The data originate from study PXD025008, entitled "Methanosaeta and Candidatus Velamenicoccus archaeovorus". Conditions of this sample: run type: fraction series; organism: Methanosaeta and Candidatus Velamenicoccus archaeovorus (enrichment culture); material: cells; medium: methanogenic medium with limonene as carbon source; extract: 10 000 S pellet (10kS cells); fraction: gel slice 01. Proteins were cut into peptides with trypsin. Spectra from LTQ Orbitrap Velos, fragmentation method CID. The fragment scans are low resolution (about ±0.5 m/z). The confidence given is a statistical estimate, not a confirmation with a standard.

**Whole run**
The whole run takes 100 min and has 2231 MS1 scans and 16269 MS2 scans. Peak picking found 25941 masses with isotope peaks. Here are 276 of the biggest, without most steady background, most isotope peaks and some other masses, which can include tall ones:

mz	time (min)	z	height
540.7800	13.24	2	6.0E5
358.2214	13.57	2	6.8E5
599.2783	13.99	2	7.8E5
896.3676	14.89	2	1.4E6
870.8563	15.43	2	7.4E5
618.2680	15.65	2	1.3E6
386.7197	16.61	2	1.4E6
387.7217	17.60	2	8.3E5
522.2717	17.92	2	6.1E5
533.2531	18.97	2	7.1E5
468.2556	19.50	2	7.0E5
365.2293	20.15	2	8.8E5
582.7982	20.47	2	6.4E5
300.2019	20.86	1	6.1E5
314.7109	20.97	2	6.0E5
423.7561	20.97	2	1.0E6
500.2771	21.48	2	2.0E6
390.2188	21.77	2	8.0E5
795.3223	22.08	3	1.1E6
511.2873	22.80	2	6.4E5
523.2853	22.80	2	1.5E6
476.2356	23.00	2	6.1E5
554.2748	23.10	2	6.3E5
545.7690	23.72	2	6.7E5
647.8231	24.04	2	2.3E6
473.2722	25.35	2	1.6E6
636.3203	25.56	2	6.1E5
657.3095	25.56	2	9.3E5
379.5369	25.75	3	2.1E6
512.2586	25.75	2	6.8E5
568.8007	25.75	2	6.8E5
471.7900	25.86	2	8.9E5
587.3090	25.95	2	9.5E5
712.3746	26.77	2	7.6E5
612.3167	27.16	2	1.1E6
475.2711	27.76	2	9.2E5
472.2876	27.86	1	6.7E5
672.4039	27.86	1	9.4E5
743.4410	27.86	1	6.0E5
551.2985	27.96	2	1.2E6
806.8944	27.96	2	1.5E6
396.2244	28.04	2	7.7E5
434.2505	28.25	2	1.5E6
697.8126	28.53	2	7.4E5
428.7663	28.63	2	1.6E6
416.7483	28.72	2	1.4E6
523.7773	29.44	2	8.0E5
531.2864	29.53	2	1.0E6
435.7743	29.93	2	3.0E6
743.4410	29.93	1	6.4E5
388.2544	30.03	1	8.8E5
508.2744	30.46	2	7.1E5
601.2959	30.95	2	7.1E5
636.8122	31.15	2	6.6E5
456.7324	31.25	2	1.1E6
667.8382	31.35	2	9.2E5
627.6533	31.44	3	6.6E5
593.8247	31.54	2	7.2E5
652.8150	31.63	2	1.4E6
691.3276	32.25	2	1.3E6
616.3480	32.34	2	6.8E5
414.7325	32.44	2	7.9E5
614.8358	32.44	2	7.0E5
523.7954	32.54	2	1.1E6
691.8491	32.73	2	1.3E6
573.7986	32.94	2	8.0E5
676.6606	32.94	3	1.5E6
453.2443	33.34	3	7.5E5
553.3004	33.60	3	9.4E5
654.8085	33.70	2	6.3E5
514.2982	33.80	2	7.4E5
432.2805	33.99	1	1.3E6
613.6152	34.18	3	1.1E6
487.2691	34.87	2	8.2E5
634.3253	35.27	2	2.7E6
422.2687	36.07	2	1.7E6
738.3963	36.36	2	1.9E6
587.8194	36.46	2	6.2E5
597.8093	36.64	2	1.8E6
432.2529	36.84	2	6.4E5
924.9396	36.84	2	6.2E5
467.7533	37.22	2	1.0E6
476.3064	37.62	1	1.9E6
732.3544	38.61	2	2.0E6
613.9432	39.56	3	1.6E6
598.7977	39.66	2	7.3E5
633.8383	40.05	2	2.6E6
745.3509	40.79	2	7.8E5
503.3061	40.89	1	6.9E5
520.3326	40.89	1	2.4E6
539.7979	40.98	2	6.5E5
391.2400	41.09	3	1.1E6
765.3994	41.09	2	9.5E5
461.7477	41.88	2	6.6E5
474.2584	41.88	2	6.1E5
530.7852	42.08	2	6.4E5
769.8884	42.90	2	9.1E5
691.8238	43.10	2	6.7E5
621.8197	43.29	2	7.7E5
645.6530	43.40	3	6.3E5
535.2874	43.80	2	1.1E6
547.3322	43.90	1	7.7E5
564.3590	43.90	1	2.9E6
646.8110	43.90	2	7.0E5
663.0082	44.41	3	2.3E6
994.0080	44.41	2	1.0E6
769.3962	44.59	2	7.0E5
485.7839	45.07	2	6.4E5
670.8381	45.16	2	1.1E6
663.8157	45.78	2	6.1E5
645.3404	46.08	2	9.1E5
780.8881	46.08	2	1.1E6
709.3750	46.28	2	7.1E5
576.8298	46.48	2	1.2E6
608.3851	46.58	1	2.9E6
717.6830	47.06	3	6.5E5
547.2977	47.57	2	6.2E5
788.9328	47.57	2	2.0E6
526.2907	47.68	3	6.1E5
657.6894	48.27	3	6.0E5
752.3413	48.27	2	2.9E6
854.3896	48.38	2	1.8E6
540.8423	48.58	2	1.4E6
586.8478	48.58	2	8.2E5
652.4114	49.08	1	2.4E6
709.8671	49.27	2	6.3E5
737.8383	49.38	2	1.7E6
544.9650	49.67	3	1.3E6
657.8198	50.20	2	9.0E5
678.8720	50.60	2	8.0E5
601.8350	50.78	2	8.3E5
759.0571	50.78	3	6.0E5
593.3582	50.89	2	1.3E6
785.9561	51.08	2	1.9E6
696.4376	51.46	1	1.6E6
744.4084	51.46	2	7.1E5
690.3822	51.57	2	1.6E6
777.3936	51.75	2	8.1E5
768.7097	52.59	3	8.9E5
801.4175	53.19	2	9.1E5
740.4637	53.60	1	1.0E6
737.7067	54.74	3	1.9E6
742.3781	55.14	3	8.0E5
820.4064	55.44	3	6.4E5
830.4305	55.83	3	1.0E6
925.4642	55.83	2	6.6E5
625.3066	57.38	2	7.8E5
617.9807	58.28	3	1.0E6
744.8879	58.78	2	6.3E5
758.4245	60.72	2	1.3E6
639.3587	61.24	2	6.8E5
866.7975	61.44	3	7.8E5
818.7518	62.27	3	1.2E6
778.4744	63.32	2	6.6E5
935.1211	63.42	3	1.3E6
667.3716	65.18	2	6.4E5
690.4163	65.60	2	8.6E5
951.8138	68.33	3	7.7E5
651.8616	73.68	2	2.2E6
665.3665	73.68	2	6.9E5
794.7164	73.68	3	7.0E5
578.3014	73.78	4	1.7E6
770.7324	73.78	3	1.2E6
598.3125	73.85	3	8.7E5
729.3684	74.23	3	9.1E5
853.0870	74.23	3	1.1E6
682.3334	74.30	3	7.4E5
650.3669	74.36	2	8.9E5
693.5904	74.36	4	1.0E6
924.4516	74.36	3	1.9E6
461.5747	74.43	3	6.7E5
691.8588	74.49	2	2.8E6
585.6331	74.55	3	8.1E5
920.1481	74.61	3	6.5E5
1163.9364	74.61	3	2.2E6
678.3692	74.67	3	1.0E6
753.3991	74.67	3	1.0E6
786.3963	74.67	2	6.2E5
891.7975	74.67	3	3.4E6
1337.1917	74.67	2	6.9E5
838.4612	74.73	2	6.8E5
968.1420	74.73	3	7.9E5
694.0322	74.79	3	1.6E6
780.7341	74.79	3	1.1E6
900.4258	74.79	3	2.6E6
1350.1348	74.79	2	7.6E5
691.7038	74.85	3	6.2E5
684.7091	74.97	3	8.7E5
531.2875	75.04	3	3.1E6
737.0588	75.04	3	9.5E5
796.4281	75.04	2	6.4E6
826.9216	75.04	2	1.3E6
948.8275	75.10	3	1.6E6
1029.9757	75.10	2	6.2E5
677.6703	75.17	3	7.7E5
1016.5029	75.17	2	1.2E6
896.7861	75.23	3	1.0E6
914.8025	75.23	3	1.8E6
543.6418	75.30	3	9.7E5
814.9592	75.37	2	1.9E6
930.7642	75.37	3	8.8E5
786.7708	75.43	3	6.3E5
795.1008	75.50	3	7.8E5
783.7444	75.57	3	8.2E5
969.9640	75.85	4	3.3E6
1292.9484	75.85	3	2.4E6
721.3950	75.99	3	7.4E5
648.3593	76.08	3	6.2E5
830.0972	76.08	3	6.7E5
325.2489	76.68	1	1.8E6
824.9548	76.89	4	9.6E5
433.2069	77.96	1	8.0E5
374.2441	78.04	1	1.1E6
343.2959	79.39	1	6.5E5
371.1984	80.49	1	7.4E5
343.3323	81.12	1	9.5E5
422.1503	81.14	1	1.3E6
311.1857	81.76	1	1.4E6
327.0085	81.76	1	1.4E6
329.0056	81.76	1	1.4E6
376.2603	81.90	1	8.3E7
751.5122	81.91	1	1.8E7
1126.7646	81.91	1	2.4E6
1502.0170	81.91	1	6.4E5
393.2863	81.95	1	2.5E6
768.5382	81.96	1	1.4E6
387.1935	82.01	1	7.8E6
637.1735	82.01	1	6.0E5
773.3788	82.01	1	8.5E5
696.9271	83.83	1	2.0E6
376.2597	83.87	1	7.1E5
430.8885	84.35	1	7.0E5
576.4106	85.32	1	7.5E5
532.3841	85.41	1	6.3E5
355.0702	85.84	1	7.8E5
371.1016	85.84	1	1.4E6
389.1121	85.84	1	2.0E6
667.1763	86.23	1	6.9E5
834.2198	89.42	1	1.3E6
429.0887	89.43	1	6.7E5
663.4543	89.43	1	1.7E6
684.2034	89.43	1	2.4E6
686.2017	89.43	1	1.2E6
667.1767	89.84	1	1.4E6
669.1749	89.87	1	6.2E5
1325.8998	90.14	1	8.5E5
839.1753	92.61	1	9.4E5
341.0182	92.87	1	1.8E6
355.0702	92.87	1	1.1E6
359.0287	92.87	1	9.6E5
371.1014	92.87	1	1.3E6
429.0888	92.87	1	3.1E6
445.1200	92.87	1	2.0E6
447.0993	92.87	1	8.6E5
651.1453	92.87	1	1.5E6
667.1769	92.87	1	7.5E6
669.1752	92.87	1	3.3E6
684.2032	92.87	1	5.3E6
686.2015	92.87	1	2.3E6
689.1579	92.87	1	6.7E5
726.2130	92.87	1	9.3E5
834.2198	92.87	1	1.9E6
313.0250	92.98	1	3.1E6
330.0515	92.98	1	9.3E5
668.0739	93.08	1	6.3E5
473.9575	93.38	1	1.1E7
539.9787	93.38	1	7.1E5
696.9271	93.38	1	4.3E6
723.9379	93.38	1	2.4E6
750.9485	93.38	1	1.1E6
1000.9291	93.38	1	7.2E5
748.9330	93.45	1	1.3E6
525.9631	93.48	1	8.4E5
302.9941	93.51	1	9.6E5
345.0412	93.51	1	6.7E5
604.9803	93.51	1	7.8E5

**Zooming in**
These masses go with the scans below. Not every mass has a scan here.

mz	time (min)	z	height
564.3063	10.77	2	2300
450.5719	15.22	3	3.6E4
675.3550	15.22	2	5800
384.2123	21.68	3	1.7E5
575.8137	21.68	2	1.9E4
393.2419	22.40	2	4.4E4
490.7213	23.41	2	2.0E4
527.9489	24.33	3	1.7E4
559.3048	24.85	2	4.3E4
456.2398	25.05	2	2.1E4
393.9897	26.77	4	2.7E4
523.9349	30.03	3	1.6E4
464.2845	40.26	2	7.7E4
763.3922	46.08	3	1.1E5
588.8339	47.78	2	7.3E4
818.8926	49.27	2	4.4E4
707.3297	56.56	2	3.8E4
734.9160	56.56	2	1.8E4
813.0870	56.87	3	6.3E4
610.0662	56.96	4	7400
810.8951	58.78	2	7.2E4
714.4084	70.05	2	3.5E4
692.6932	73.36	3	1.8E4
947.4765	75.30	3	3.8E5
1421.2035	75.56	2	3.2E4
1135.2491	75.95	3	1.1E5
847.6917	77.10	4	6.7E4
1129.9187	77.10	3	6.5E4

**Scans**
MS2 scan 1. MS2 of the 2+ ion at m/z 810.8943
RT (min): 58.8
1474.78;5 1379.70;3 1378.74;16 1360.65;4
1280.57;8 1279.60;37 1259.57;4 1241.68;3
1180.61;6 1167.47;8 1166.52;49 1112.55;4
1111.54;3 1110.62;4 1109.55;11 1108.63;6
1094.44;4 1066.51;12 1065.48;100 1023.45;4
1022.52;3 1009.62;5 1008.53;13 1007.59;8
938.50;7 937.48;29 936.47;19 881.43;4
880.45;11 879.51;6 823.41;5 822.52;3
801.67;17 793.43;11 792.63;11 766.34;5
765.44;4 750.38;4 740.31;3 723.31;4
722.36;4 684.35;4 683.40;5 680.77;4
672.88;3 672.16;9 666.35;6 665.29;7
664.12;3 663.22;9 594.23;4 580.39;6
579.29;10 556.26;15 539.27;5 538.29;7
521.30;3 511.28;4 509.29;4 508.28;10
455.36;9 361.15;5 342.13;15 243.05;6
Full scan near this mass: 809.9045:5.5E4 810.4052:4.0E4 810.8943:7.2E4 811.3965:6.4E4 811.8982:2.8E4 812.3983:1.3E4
Proposed sequence: NQVLTPSMSSWGWK
Confidence in the match: near certain, 99%
Peak assignments: 1065.48 -> y9; 1166.52 -> y10; 1279.60 -> y11; 801.67 -> precursor-18^2; 1378.74 -> y12; 342.13 -> b3; 556.26 -> b5; 1066.51 -> y9 M+1; 663.22 -> y5; 455.36 -> b4; 1167.47 -> y10 M+1; 1280.57 -> y11 M+1; 538.29 -> b5-18; 243.05 -> b2; 1474.78 -> b13; 750.38 -> y6; 723.31 -> b7-17; 1360.65 -> y12-18; 722.36 -> b7-18; 740.31 -> b7; 1379.70 -> y12 M+1; 664.12 -> y5 M+1

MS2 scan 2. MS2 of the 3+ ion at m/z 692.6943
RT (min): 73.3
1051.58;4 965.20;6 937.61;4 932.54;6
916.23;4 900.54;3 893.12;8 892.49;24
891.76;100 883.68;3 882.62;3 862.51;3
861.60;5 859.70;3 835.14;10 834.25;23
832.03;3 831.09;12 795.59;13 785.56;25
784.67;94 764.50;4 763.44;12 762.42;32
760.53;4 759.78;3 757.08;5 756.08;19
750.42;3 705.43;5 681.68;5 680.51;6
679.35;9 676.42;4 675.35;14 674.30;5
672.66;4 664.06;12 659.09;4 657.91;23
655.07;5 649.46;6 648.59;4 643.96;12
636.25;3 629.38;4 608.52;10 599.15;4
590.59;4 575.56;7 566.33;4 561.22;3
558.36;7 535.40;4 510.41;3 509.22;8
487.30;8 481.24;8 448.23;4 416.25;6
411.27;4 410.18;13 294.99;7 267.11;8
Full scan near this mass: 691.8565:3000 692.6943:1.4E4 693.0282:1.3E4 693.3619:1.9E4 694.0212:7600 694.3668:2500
Proposed sequence: FFDVGIAEQHAVGFAAGLAR
Confidence in the match: near certain, 99%
Peak assignments: 891.76 -> y18^2; 784.67 -> y16^2; 762.42 -> y8; 834.25 -> y17^2; 657.91 -> b12^2; 756.08 -> y15^2; 410.18 -> b3; 795.59 -> b15^2; 763.44 -> y8 M+1; 831.09 -> b16^2; 664.06 -> y13^2; 643.96 -> y19^3; 608.52 -> b11^2; 679.35 -> b6; 487.30 -> y5; 267.11 -> a2; 509.22 -> b4; 558.36 -> y6; 965.20 -> y19^2; 416.25 -> y4; 932.54 -> y10; 705.43 -> y7; 411.27 -> b3 M+1; 566.33 -> b5; 535.40 -> y11^2; 750.42 -> b7; 510.41 -> b4 M+1

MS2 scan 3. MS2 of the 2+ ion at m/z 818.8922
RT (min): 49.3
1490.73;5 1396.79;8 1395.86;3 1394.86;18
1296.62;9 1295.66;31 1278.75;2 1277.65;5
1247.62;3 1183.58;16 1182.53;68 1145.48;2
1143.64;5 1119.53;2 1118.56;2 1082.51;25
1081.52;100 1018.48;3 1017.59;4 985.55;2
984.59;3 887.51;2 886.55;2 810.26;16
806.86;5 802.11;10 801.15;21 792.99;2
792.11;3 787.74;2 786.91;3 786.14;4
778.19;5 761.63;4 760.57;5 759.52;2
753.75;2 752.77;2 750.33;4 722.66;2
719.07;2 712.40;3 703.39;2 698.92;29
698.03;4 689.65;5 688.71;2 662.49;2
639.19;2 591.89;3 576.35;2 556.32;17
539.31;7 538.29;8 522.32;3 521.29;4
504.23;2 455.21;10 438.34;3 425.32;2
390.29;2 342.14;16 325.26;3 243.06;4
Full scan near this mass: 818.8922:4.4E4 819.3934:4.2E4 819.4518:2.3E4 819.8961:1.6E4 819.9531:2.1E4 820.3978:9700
Relative to scan 1, this peptide measures about 16.00 Da heavier. Shared peaks include scan 1's b2, b3, b4, b5 and y6. Shifted by that mass: that scan's b13 to 1490.73, y9 to 1081.52, y10 to 1182.53, y11 to 1295.66, y12 to 1394.86.
Proposed sequence: NQVLTPSM(ox)SSWGWK
Confidence in the match: near certain, 99%
Peak assignments: 1081.52 -> y9; 1182.53 -> y10; 1295.66 -> y11; 1082.51 -> y9 M+1; 1394.86 -> y12; 556.32 -> b5; 342.14 -> b3; 1183.58 -> y10 M+1; 455.21 -> b4; 1296.62 -> y11 M+1; 538.29 -> b5-18; 1490.73 -> b13; 1277.65 -> y11-18; 243.06 -> b2; 698.03 -> y12^2; 750.33 -> y6; 438.34 -> b4-17; 591.89 -> y10^2; 325.26 -> b3-17; 1395.86 -> y12 M+1; 1247.62 -> b11; 712.40 -> a7; 1278.75 -> y11-18 M+1; 390.29 -> y3; 576.35 -> y4

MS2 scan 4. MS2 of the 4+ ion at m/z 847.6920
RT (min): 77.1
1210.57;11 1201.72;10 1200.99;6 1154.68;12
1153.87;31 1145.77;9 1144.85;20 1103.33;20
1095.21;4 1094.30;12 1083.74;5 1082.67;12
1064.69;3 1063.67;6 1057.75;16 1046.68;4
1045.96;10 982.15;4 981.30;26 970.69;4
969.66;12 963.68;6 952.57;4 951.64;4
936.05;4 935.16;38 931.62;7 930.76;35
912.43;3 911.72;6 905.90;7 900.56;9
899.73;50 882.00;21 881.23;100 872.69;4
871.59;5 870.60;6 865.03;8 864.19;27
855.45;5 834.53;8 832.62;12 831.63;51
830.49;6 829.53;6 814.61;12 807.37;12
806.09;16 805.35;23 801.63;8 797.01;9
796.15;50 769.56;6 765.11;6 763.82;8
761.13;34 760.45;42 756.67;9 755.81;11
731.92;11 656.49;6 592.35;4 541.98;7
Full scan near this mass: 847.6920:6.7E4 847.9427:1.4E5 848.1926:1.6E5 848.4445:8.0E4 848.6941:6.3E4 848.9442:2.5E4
Proposed sequence: VTLDNIVDVITDETVVAAGEMITAEKAEALEK
Confidence in the match: very likely, 90%
Peak assignments: 881.23 -> y17^2; 831.63 -> y16^2; 899.73 -> b17^2; 796.15 -> y15^2; 760.45 -> y14^2; 935.16 -> b18^2; 930.76 -> y18^2; 1153.87 -> y22^2; 864.19 -> b16^2; 981.30 -> y19^2; 1103.33 -> y21^2; 1144.85 -> y22-18^2; 969.66 -> b9; 1082.67 -> b10; 807.37 -> y23^3; 731.92 -> y13^2; 1210.57 -> y23^2; 1045.96 -> y20^2; 870.60 -> b8; 656.49 -> b6; 963.68 -> b19^2; 1083.74 -> b10 M+1; 951.64 -> b9-18

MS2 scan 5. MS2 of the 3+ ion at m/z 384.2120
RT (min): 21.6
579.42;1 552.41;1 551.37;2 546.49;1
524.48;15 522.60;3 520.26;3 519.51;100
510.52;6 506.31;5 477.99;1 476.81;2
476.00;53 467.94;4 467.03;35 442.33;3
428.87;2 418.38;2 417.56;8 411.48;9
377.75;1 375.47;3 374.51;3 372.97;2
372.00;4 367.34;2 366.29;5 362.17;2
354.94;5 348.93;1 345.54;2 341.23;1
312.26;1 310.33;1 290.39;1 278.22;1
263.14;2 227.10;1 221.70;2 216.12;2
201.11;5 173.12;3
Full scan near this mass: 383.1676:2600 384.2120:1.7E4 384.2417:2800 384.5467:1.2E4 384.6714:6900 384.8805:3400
Proposed sequence: ISEIEHPAVR
Confidence in the match: near certain, 99%
Peak assignments: 519.51 -> y9^2; 476.00 -> y8^2; 467.03 -> y8-18^2; 411.48 -> y7^2; 201.11 -> b2; 442.33 -> y4

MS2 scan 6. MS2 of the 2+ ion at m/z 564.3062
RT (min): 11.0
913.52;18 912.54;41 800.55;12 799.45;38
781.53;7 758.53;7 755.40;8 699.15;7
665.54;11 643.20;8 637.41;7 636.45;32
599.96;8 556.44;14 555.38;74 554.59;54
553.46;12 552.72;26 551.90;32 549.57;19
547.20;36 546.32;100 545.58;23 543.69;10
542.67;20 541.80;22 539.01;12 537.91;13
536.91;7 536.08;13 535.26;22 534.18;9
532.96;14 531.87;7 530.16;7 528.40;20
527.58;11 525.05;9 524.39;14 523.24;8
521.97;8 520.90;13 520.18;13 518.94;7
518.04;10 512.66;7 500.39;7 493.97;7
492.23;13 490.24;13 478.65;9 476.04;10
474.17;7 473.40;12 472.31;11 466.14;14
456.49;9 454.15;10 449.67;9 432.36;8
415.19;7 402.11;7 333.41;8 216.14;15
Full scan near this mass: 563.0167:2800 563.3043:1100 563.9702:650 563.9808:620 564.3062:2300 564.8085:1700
Proposed sequence: SKIYTTSATR
Confidence in the match: near certain, 99%
Peak assignments: 555.38 -> precursor-18^2; 912.54 -> y8; 799.45 -> y7; 636.45 -> y6; 535.26 -> y5; 913.52 -> y8 M+1; 216.14 -> b2; 520.90 -> y9^2; 492.23 -> b4; 800.55 -> y7 M+1; 637.41 -> y6 M+1; 781.53 -> b7

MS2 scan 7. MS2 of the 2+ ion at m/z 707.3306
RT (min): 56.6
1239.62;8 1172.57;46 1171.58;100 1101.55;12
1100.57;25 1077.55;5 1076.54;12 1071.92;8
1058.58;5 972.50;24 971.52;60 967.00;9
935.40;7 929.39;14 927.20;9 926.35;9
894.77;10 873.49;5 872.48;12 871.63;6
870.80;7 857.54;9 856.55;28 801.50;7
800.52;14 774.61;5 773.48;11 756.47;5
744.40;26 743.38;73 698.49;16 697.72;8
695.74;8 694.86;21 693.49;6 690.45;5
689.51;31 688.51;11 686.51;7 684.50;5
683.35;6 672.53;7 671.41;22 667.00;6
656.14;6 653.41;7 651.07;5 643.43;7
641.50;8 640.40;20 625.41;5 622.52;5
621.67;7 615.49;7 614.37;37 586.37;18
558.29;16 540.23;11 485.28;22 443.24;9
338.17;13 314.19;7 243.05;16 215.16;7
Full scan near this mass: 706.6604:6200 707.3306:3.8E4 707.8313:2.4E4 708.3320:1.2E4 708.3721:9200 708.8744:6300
Proposed sequence: LEAEDIEEFYR
Confidence in the match: near certain, 99%
Peak assignments: 1171.58 -> y9; 743.38 -> y5; 971.52 -> y7; 1172.57 -> y9 M+1; 614.37 -> y4; 856.55 -> y6; 744.40 -> y5 M+1; 1100.57 -> y8; 972.50 -> y7 M+1; 485.28 -> y3; 671.41 -> b6; 586.37 -> y9^2; 558.29 -> b5; 243.05 -> b2; 698.49 -> precursor-18^2; 929.39 -> b8; 800.52 -> b7; 338.17 -> y2; 1076.54 -> b9; 1101.55 -> y8 M+1; 540.23 -> b5-18; 857.54 -> y6 M+1; 443.24 -> b4; 1239.62 -> b10; 314.19 -> b3; 672.53 -> b6 M+1; 653.41 -> b6-18; 643.43 -> a6; 215.16 -> a2; 801.50 -> b7 M+1; 615.49 -> y4 M+1; 1058.58 -> b9-18; 651.07 -> y10^2; 1077.55 -> b9 M+1

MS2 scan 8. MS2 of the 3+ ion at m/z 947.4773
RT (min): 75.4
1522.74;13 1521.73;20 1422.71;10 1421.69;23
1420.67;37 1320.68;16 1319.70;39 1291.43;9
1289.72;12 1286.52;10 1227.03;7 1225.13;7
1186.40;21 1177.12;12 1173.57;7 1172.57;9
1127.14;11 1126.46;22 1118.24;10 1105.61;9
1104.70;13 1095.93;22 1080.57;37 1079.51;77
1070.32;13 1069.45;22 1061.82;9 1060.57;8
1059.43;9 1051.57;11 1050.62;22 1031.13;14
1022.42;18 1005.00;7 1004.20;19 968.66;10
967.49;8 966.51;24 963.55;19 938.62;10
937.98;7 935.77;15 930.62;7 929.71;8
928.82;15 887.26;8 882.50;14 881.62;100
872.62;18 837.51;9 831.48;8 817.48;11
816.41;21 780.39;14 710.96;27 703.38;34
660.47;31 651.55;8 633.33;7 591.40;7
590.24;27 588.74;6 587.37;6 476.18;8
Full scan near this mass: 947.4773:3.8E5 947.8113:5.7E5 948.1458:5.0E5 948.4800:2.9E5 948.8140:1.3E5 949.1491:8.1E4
Proposed sequence: IQEVYFGELPLMTPTASFIINGDER
Confidence in the match: near certain, 99%
Peak assignments: 881.62 -> y16^2; 1079.51 -> b9; 1319.70 -> y12; 1080.57 -> b9 M+1; 1420.67 -> y13 or b12; 703.38 -> y6; 660.47 -> y12^2; 710.96 -> y13^2 or b12^2; 590.24 -> y5; 966.51 -> b8; 1069.45 -> b19^2; 1050.62 -> y9; 1186.40 -> y21^2; 816.41 -> y7; 1521.73 -> b13; 1004.20 -> b18-18^2; 963.55 -> y8; 872.62 -> y16-18^2; 1320.68 -> y12 M+1; 1031.13 -> y19^2; 780.39 -> b6; 1522.74 -> b13 M+1; 1104.70 -> y20^2; 1289.72 -> b11; 1177.12 -> y21-18^2; 817.48 -> y7 M+1; 837.51 -> b7; 651.55 -> y12-18^2; 476.18 -> y4; 967.49 -> b8 M+1; 633.33 -> b5; 937.98 -> y17^2; 591.40 -> y5 M+1

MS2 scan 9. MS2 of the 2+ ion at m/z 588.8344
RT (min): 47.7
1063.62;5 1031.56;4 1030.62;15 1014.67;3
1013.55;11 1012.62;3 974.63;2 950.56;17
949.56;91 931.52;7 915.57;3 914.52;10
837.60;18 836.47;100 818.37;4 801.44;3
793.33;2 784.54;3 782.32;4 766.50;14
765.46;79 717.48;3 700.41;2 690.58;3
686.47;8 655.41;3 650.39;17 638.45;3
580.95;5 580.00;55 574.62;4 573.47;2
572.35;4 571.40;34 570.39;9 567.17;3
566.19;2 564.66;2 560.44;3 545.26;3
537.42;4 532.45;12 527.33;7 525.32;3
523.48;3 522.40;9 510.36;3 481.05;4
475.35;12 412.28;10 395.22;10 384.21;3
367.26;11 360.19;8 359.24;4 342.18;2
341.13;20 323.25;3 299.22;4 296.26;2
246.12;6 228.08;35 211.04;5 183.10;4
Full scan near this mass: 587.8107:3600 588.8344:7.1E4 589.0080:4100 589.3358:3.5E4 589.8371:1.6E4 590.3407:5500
Proposed sequence: LNLADQYLVK
Confidence in the match: near certain, 99%
Peak assignments: 836.47 -> y7; 949.56 -> y8; 765.46 -> y6; 580.00 -> precursor-18^2; 228.08 -> b2; 341.13 -> b3; 837.60 -> y7 M+1; 950.56 -> y8 M+1; 650.39 -> y5; 1030.62 -> b9; 766.50 -> y6 M+1; 475.35 -> y8^2; 532.45 -> y9^2; 1013.55 -> b9-17; 914.52 -> b8-17; 395.22 -> b4-17; 412.28 -> b4; 522.40 -> y4; 527.33 -> b5; 246.12 -> y2; 211.04 -> b2-17; 1063.62 -> y9; 359.24 -> y3; 1031.56 -> b9 M+1; 801.44 -> b7-17; 510.36 -> b5-17; 523.48 -> y4 M+1; 1014.67 -> b9-17 M+1; 655.41 -> b6; 384.21 -> a4; 915.57 -> b8-17 M+1; 1012.62 -> b9-18; 323.25 -> b3-18

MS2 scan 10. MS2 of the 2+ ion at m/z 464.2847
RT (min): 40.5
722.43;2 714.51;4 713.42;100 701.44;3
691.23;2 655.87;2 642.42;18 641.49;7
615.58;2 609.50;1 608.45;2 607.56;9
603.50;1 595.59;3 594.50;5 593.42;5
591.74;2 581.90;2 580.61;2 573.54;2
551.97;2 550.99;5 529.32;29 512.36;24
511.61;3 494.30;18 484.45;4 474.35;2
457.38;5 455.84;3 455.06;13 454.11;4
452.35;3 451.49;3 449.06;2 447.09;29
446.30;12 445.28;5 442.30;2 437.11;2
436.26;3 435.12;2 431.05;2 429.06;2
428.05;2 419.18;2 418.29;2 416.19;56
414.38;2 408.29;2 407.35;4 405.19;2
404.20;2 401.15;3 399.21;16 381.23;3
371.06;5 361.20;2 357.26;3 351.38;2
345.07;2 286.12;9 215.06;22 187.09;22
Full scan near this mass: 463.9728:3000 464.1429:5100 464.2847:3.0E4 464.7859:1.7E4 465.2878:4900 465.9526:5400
Proposed sequence: TIALLPGSR
Confidence in the match: near certain, 99%
Peak assignments: 713.42 -> y7; 416.19 -> y4; 529.32 -> y5; 512.36 -> b5; 215.06 -> b2; 187.09 -> a2; 642.42 -> y6; 494.30 -> b5-18; 399.21 -> b4; 455.06 -> precursor-18^2; 286.12 -> b3; 714.51 -> y7 M+1; 381.23 -> b4-18

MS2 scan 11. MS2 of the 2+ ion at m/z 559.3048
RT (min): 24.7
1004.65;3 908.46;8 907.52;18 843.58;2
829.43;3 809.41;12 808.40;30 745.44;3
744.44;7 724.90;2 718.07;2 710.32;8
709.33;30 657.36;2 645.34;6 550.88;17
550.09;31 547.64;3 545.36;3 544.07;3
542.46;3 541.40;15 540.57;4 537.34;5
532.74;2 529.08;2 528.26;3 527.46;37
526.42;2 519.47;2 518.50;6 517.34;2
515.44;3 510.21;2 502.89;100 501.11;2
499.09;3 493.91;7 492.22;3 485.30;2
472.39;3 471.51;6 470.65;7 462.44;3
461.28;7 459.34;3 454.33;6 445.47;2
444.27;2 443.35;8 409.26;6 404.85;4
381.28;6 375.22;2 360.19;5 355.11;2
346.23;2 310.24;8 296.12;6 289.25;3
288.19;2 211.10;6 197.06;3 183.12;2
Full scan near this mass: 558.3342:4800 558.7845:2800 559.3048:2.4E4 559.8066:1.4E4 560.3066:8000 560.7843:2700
Proposed sequence: LPVVM(ox)TTANR
Confidence in the match: near certain, 99%
Peak assignments: 502.89 -> y9^2; 550.09 -> precursor-18^2; 808.40 -> y7; 709.33 -> y6; 907.52 -> y8; 809.41 -> y7 M+1; 710.32 -> y6 M+1; 908.46 -> y8 M+1; 310.24 -> b3; 461.28 -> y4; 381.28 -> a4; 409.26 -> b4; 211.10 -> b2; 454.33 -> y8^2; 360.19 -> y3; 829.43 -> b8; 289.25 -> y2; 545.36 -> y5-17; 1004.65 -> y9; 462.44 -> y4 M+1; 657.36 -> b6; 183.12 -> a2

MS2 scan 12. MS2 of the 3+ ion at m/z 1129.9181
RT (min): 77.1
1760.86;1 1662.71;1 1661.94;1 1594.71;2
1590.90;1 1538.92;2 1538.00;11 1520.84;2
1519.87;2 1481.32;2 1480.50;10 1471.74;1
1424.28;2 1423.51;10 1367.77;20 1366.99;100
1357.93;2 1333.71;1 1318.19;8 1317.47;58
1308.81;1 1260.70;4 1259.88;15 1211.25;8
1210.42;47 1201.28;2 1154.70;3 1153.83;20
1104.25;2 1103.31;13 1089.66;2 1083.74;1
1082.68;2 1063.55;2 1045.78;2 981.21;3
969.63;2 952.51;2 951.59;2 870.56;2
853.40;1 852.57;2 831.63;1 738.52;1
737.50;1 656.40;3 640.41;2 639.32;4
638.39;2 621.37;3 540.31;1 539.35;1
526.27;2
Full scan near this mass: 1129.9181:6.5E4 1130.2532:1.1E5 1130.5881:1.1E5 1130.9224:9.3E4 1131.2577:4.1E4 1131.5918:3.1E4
Same neutral mass as scan 4, in a different charge state and at about the same time. Shared peaks include scan 4's b6, b9, b10, y19^2, y20^2, y21^2, y22^2 and y23^2.
Proposed sequence: VTLDNIVDVITDETVVAAGEMITAEKAEALEK
Confidence in the match: near certain, 99%
Peak assignments: 1366.99 -> y26^2; 1317.47 -> y25^2; 1210.42 -> y23^2; 1153.83 -> y22^2; 1259.88 -> y24^2; 1103.31 -> y21^2; 1538.00 -> y29^2; 1423.51 -> y27^2; 1480.50 -> y28^2; 639.32 -> b6-17; 981.21 -> y19^2; 656.40 -> b6; 952.51 -> b9-17; 1045.78 -> y20^2; 1082.68 -> b10; 969.63 -> b9; 1357.93 -> y26-18^2; 951.59 -> b9-18; 1519.87 -> y14; 1063.55 -> y30^3; 1594.71 -> y30^2; 1520.84 -> y14 M+1; 640.41 -> b6-17 M+1; 1661.94 -> y16; 1083.74 -> b10 M+1

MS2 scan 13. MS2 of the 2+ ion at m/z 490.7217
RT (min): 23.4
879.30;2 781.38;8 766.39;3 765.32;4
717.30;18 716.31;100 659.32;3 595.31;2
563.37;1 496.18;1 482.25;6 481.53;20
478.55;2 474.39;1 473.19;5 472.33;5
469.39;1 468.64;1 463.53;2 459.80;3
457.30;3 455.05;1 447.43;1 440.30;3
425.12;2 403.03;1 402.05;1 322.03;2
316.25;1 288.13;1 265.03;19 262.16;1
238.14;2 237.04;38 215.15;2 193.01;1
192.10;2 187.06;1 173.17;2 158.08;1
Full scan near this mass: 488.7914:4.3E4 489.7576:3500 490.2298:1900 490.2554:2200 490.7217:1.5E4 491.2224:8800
Proposed sequence: TYGYAYDK
Confidence in the match: near certain, 99%
Peak assignments: 716.31 -> y6; 237.04 -> a2; 481.53 -> precursor-18^2; 265.03 -> b2; 717.30 -> y6 M+1; 659.32 -> y5; 440.30 -> y7^2; 425.12 -> y3

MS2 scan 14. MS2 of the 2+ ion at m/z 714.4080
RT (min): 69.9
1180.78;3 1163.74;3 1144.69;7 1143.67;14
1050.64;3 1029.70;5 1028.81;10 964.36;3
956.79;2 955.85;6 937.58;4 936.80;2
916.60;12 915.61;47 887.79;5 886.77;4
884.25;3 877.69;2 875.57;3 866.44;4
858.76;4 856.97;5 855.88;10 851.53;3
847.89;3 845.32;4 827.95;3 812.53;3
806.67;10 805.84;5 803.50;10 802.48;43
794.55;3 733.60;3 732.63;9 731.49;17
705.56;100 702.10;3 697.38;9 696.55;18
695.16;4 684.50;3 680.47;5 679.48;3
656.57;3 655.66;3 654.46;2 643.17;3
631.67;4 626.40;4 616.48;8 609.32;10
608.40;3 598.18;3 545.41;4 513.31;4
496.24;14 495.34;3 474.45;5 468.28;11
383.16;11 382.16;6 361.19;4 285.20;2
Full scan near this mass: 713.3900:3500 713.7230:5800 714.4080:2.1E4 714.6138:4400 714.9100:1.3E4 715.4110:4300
Proposed sequence: QGVDILADAALLTK
Confidence in the match: near certain, 99%
Peak assignments: 705.56 -> precursor-18^2; 915.61 -> y9; 802.48 -> y8; 731.49 -> y7; 496.24 -> b5-17; 1143.67 -> y11; 916.60 -> y9 M+1; 383.16 -> b4-17; 1028.81 -> y10; 803.50 -> y8 M+1; 609.32 -> b6-17; 732.63 -> y7 M+1; 616.48 -> y6; 1144.69 -> y11 M+1; 382.16 -> b4-18; 1029.70 -> y10 M+1; 680.47 -> b7-17; 474.45 -> y4; 937.58 -> b10-17; 361.19 -> y3; 545.41 -> y5; 513.31 -> b5; 626.40 -> b6; 866.44 -> b9-17; 1050.64 -> b11-17; 495.34 -> b5-18; 812.53 -> b8; 794.55 -> b8-18; 1180.78 -> b12; 679.48 -> b7-18; 608.40 -> b6-18; 1163.74 -> b12-17; 285.20 -> b3

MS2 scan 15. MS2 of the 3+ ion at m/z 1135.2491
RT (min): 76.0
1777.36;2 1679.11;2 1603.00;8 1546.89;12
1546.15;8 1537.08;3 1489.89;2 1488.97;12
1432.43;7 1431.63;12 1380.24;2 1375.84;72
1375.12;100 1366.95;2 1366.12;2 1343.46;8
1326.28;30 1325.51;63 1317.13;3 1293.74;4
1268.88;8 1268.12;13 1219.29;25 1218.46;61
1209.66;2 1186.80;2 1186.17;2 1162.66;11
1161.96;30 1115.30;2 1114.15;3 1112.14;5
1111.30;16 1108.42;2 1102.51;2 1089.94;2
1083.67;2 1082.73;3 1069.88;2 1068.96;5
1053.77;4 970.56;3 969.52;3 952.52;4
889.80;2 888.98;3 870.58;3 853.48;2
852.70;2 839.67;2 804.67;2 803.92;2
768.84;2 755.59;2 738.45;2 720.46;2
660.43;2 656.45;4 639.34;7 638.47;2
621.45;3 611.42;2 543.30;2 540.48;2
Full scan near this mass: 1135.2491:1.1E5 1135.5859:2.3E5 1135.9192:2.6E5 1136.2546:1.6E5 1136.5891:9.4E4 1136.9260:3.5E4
Relative to scan 4, this peptide measures about 15.99 Da heavier. The peaks in common include scan 4's b6, b8, b9 and b10. Shifted by that mass, divided by the ion's charge: that scan's y17^2 to 888.98, y20^2 to 1053.77, y21^2 to 1111.30, y22^2 to 1161.96, y23^2 to 1218.46.
Proposed sequence: VTLDNIVDVITDETVVAAGEM(ox)ITAEKAEALEK
Confidence in the match: very likely, 90%
Peak assignments: 1375.12 -> y26^2; 1325.51 -> y25^2; 1218.46 -> y23^2; 1161.96 -> y22^2; 1111.30 -> y21^2; 1268.12 -> y24^2; 1431.63 -> y27^2; 639.34 -> b6-17; 1053.77 -> y20^2; 952.52 -> b9-17; 656.45 -> b6; 970.56 -> y9-18; 969.52 -> b9; 1082.73 -> b10; 870.58 -> b8; 888.98 -> y17^2; 543.30 -> b5; 738.45 -> b7-17; 638.47 -> b6-18; 1083.67 -> b10 M+1

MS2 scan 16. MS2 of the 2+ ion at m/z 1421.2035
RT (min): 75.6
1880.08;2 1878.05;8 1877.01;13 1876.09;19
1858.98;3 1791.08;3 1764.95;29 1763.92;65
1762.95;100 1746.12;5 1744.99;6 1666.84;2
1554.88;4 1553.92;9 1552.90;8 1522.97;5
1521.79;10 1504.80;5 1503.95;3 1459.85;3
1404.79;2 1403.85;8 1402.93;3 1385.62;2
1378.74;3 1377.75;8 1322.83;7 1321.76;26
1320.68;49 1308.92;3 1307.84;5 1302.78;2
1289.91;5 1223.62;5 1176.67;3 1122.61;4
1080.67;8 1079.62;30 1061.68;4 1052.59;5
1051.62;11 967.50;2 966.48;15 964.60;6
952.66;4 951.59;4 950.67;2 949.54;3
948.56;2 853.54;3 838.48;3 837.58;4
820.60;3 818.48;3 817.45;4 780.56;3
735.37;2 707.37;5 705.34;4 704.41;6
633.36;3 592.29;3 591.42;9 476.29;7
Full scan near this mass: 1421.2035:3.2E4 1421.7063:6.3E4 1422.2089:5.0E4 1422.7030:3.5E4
Relative to scan 8, this peptide measures about 0.98 Da heavier. Shared peaks include scan 8's b5, b6, b7, b8, b9, b13 and y4.
Proposed sequence: IQEVYFGELPLMTPTASFIIN(deam)GDER
Confidence in the match: near certain, 98%
Peak assignments: 1762.95 -> y16; 1763.92 -> y16 M+1; 1320.68 -> y12; 1079.62 -> b9; 1321.76 -> y12 M+1; 1876.09 -> y17; 966.48 -> b8; 1877.01 -> y17 M+1; 1051.62 -> y9; 1521.79 -> b13; 591.42 -> y5; 1553.92 -> y14 M+1; 1878.05 -> b17; 1552.90 -> y14; 1403.85 -> b12-17 or y13-18; 1080.67 -> b9 M+1; 476.29 -> y4; 964.60 -> y8; 1744.99 -> y16-18; 704.41 -> y6; 1522.97 -> b13 M+1; 1223.62 -> y11; 1052.59 -> y9 M+1; 1746.12 -> y16-18 M+1; 1504.80 -> b13-17; 1122.61 -> y10; 1061.68 -> b9-18; 837.58 -> b7; 817.45 -> y7; 592.29 -> y5 M+1; 820.60 -> b7-17; 1176.67 -> b10; 780.56 -> b6; 1503.95 -> b13-18; 1402.93 -> b12-18; 949.54 -> b8-17; 1858.98 -> y17-17; 1791.08 -> b16; 633.36 -> b5; 838.48 -> b7 M+1; 948.56 -> b8-18; 1302.78 -> y12-18; 950.67 -> b8-17 M+1; 967.50 -> b8 M+1

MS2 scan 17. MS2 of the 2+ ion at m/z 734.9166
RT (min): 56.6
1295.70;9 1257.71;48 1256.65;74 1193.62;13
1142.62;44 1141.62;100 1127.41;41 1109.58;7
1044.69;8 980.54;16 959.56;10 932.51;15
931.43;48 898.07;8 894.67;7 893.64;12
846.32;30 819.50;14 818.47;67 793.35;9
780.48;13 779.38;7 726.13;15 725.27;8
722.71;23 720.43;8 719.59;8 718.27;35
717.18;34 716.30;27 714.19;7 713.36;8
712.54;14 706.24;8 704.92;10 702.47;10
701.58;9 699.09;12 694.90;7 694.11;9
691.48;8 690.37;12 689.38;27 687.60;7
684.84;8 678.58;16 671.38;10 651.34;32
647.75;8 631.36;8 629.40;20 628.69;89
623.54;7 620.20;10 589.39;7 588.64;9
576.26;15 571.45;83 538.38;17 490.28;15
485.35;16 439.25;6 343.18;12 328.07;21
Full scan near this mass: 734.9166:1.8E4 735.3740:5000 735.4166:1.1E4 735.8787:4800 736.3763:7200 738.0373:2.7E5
Proposed sequence: IVDPIIEINSEVK
Confidence in the match: near certain, 99%
Peak assignments: 1141.62 -> y10; 628.69 -> y11^2; 571.45 -> y10^2; 1256.65 -> y11; 818.47 -> y7; 931.43 -> y8; 1257.71 -> y11 M+1; 1142.62 -> y10 M+1; 651.34 -> b6; 689.38 -> y6; 328.07 -> b3; 538.38 -> b5; 678.58 -> y12^2; 932.51 -> y8 M+1; 576.26 -> y5; 726.13 -> precursor-18^2; 819.50 -> y7 M+1; 780.48 -> b7; 690.37 -> y6 M+1; 893.64 -> b8; 671.38 -> y6-18; 1044.69 -> y9; 894.67 -> b8 M+1

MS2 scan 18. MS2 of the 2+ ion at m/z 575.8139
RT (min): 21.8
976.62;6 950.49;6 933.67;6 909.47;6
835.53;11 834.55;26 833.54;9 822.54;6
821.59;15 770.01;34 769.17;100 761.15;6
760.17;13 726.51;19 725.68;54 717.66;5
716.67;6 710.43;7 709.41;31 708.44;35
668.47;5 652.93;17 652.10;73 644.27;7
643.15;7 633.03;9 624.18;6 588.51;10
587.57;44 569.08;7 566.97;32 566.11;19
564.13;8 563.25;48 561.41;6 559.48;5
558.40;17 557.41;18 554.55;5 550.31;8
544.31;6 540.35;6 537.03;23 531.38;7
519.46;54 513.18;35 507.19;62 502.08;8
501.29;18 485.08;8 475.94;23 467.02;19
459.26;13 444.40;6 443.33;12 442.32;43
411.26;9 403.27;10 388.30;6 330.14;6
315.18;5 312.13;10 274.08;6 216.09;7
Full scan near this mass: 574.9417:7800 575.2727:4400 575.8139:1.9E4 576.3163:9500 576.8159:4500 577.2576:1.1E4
Same neutral mass as scan 5, at another charge and at about the same time. Shared peaks include scan 5's y4, y7^2, y8^2 and y9^2.
Proposed sequence: ISEIEHPAVR
Confidence in the match: near certain, 99%
Peak assignments: 519.46 -> y9^2; 442.32 -> y4; 708.44 -> y6; 566.97 -> precursor-18^2; 475.94 -> y8^2; 467.02 -> y8-18^2; 821.59 -> y7; 312.13 -> b3-18; 411.26 -> y7^2; 330.14 -> b3; 822.54 -> y7 M+1; 274.08 -> y2; 933.67 -> y8-17; 544.31 -> a5; 561.41 -> y5-18; 976.62 -> b9; 950.49 -> y8

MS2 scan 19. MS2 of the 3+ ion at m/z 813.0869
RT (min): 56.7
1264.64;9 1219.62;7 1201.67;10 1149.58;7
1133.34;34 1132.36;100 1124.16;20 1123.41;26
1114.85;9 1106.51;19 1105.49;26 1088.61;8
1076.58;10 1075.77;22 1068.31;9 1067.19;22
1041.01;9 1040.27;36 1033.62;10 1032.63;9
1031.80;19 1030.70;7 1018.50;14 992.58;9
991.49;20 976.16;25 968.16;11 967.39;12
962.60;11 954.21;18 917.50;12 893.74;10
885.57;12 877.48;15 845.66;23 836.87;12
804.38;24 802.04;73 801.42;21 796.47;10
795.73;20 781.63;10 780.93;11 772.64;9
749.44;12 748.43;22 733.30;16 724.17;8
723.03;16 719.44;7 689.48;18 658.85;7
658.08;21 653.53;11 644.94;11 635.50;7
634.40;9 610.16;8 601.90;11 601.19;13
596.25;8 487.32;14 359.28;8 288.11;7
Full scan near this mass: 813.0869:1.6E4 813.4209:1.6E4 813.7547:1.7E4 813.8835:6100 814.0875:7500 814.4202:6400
Proposed sequence: ATIEVHPDVAVSLNNENFQALR
Confidence in the match: near certain, 99%
Peak assignments: 1132.36 -> b21^2; 1040.27 -> b19^2; 1105.49 -> y9; 976.16 -> b18^2; 845.66 -> y15^2 or b16^2; 748.43 -> y6 or b7; 1075.77 -> b20^2; 658.08 -> b13-18^2; 991.49 -> y8; 1106.51 -> y9 M+1; 877.48 -> y7; 487.32 -> y4; 780.93 -> b15^2; 653.53 -> y11^2; 962.60 -> b9 or y17^2; 1201.67 -> b12-18 or y10-17; 1033.62 -> b10; 634.40 -> y5; 992.58 -> y8 M+1; 359.28 -> y3; 1219.62 -> b12; 288.11 -> y2

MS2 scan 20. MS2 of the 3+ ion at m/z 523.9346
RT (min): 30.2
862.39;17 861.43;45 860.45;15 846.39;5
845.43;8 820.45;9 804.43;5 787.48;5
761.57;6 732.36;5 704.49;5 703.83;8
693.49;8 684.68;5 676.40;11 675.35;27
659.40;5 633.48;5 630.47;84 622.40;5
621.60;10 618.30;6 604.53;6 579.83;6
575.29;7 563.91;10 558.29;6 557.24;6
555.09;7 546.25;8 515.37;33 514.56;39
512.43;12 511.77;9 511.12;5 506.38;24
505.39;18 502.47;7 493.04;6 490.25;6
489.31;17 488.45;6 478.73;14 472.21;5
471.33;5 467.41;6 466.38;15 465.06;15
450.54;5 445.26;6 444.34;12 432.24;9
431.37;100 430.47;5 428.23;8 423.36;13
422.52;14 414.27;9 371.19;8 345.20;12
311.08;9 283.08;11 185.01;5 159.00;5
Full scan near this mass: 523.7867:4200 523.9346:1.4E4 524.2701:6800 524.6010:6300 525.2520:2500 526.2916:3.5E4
Proposed sequence: YFTEEEKQAVVAR
Confidence in the match: near certain, 99%
Peak assignments: 630.47 -> y11^2; 506.38 -> y9-18^2; 444.34 -> y4; 345.20 -> y3; 283.08 -> a2; 563.91 -> b9^2; 311.08 -> b2; 703.83 -> y12^2; 579.83 -> y10^2

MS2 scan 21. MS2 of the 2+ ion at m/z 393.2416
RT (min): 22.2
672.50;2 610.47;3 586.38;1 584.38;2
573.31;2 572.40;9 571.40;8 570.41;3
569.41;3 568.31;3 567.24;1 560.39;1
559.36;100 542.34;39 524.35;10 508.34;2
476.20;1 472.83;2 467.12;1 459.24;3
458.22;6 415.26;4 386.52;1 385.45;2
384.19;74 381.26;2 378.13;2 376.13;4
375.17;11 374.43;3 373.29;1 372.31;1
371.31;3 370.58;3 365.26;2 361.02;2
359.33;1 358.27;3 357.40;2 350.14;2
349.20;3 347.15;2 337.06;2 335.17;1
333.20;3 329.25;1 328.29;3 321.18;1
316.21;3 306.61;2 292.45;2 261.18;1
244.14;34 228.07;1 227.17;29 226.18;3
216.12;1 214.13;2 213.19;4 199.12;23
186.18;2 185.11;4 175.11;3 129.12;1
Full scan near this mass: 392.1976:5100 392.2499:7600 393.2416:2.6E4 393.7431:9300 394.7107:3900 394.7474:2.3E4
Proposed sequence: IITVDPK
Confidence in the match: very likely, 95%
Peak assignments: 559.36 -> y5; 384.19 -> precursor-18^2; 542.34 -> b5; 244.14 -> y2; 227.17 -> b2; 199.12 -> a2; 524.35 -> b5-18; 458.22 -> y4; 226.18 -> y2-18; 328.29 -> b3; 672.50 -> y6; 560.39 -> y5 M+1

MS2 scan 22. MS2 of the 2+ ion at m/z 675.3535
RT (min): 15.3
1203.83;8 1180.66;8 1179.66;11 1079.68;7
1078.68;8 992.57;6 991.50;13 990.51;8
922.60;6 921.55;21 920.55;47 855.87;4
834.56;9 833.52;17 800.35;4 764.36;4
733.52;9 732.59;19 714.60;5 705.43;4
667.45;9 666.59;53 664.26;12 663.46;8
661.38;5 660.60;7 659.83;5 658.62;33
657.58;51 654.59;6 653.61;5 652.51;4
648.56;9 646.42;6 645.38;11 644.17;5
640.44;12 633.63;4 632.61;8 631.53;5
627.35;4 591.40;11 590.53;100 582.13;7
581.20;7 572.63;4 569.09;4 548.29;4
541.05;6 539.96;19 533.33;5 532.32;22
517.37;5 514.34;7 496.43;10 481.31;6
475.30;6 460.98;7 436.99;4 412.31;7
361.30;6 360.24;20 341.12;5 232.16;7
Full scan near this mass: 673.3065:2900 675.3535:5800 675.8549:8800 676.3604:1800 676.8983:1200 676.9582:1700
Proposed sequence: AVTSASTSLGDGRK
Confidence in the match: near certain, 99%
Peak assignments: 590.53 -> y12^2; 666.59 -> precursor-18^2; 920.55 -> y9; 532.32 -> y5; 921.55 -> y9 M+1; 360.24 -> y3; 732.59 -> y7; 539.96 -> y11^2; 833.52 -> y8; 991.50 -> y10; 1179.66 -> y12; 645.38 -> y6; 496.43 -> y10^2; 733.52 -> y7 M+1; 834.56 -> y8 M+1; 1180.66 -> y12 M+1; 1078.68 -> y11; 1203.83 -> b13; 990.51 -> b11; 412.31 -> b5-18; 514.34 -> y5-18; 460.98 -> y9^2; 1079.68 -> y11 M+1; 992.57 -> y10 M+1; 361.30 -> y3 M+1; 646.42 -> y6 M+1; 475.30 -> y4; 517.37 -> b6; 533.33 -> y5 M+1; 341.12 -> b4-18; 705.43 -> b8; 627.35 -> y6-18; 800.35 -> b9-18

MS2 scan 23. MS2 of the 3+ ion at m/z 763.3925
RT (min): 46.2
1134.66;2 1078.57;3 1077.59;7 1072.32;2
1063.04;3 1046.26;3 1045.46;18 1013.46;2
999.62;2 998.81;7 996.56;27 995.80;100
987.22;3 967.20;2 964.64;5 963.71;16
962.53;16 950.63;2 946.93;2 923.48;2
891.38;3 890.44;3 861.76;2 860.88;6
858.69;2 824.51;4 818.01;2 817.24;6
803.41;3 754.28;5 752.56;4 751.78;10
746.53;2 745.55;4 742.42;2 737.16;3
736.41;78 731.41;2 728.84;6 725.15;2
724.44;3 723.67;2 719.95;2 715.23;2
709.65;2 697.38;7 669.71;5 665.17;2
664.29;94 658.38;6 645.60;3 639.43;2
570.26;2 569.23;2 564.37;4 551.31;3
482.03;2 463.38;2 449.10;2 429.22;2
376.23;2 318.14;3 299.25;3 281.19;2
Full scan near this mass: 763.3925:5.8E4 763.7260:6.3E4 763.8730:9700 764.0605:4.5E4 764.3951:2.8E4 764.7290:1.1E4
Proposed sequence: no reliable match

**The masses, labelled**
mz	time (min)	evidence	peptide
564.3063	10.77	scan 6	SKIYTTSATR
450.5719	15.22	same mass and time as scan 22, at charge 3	AVTSASTSLGDGRK
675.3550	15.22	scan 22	AVTSASTSLGDGRK
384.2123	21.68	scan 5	ISEIEHPAVR
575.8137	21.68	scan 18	ISEIEHPAVR
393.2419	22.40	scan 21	IITVDPK
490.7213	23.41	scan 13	TYGYAYDK
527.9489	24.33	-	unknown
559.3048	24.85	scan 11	LPVVM(ox)TTANR
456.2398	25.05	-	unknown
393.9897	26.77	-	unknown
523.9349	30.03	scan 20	YFTEEEKQAVVAR
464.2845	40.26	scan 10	TIALLPGSR
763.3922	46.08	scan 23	unknown
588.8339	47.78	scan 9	LNLADQYLVK
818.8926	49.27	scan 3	NQVLTPSM(ox)SSWGWK
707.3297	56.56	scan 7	LEAEDIEEFYR
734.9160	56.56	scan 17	IVDPIIEINSEVK
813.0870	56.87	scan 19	ATIEVHPDVAVSLNNENFQALR
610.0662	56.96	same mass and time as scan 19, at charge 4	ATIEVHPDVAVSLNNENFQALR
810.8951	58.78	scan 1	NQVLTPSMSSWGWK
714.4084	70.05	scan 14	QGVDILADAALLTK
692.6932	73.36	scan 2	FFDVGIAEQHAVGFAAGLAR
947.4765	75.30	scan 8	IQEVYFGELPLMTPTASFIINGDER
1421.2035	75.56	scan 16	IQEVYFGELPLMTPTASFIIN(deam)GDER
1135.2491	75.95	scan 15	VTLDNIVDVITDETVVAAGEM(ox)ITAEKAEALEK
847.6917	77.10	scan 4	VTLDNIVDVITDETVVAAGEMITAEKAEALEK
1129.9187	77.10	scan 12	VTLDNIVDVITDETVVAAGEMITAEKAEALEK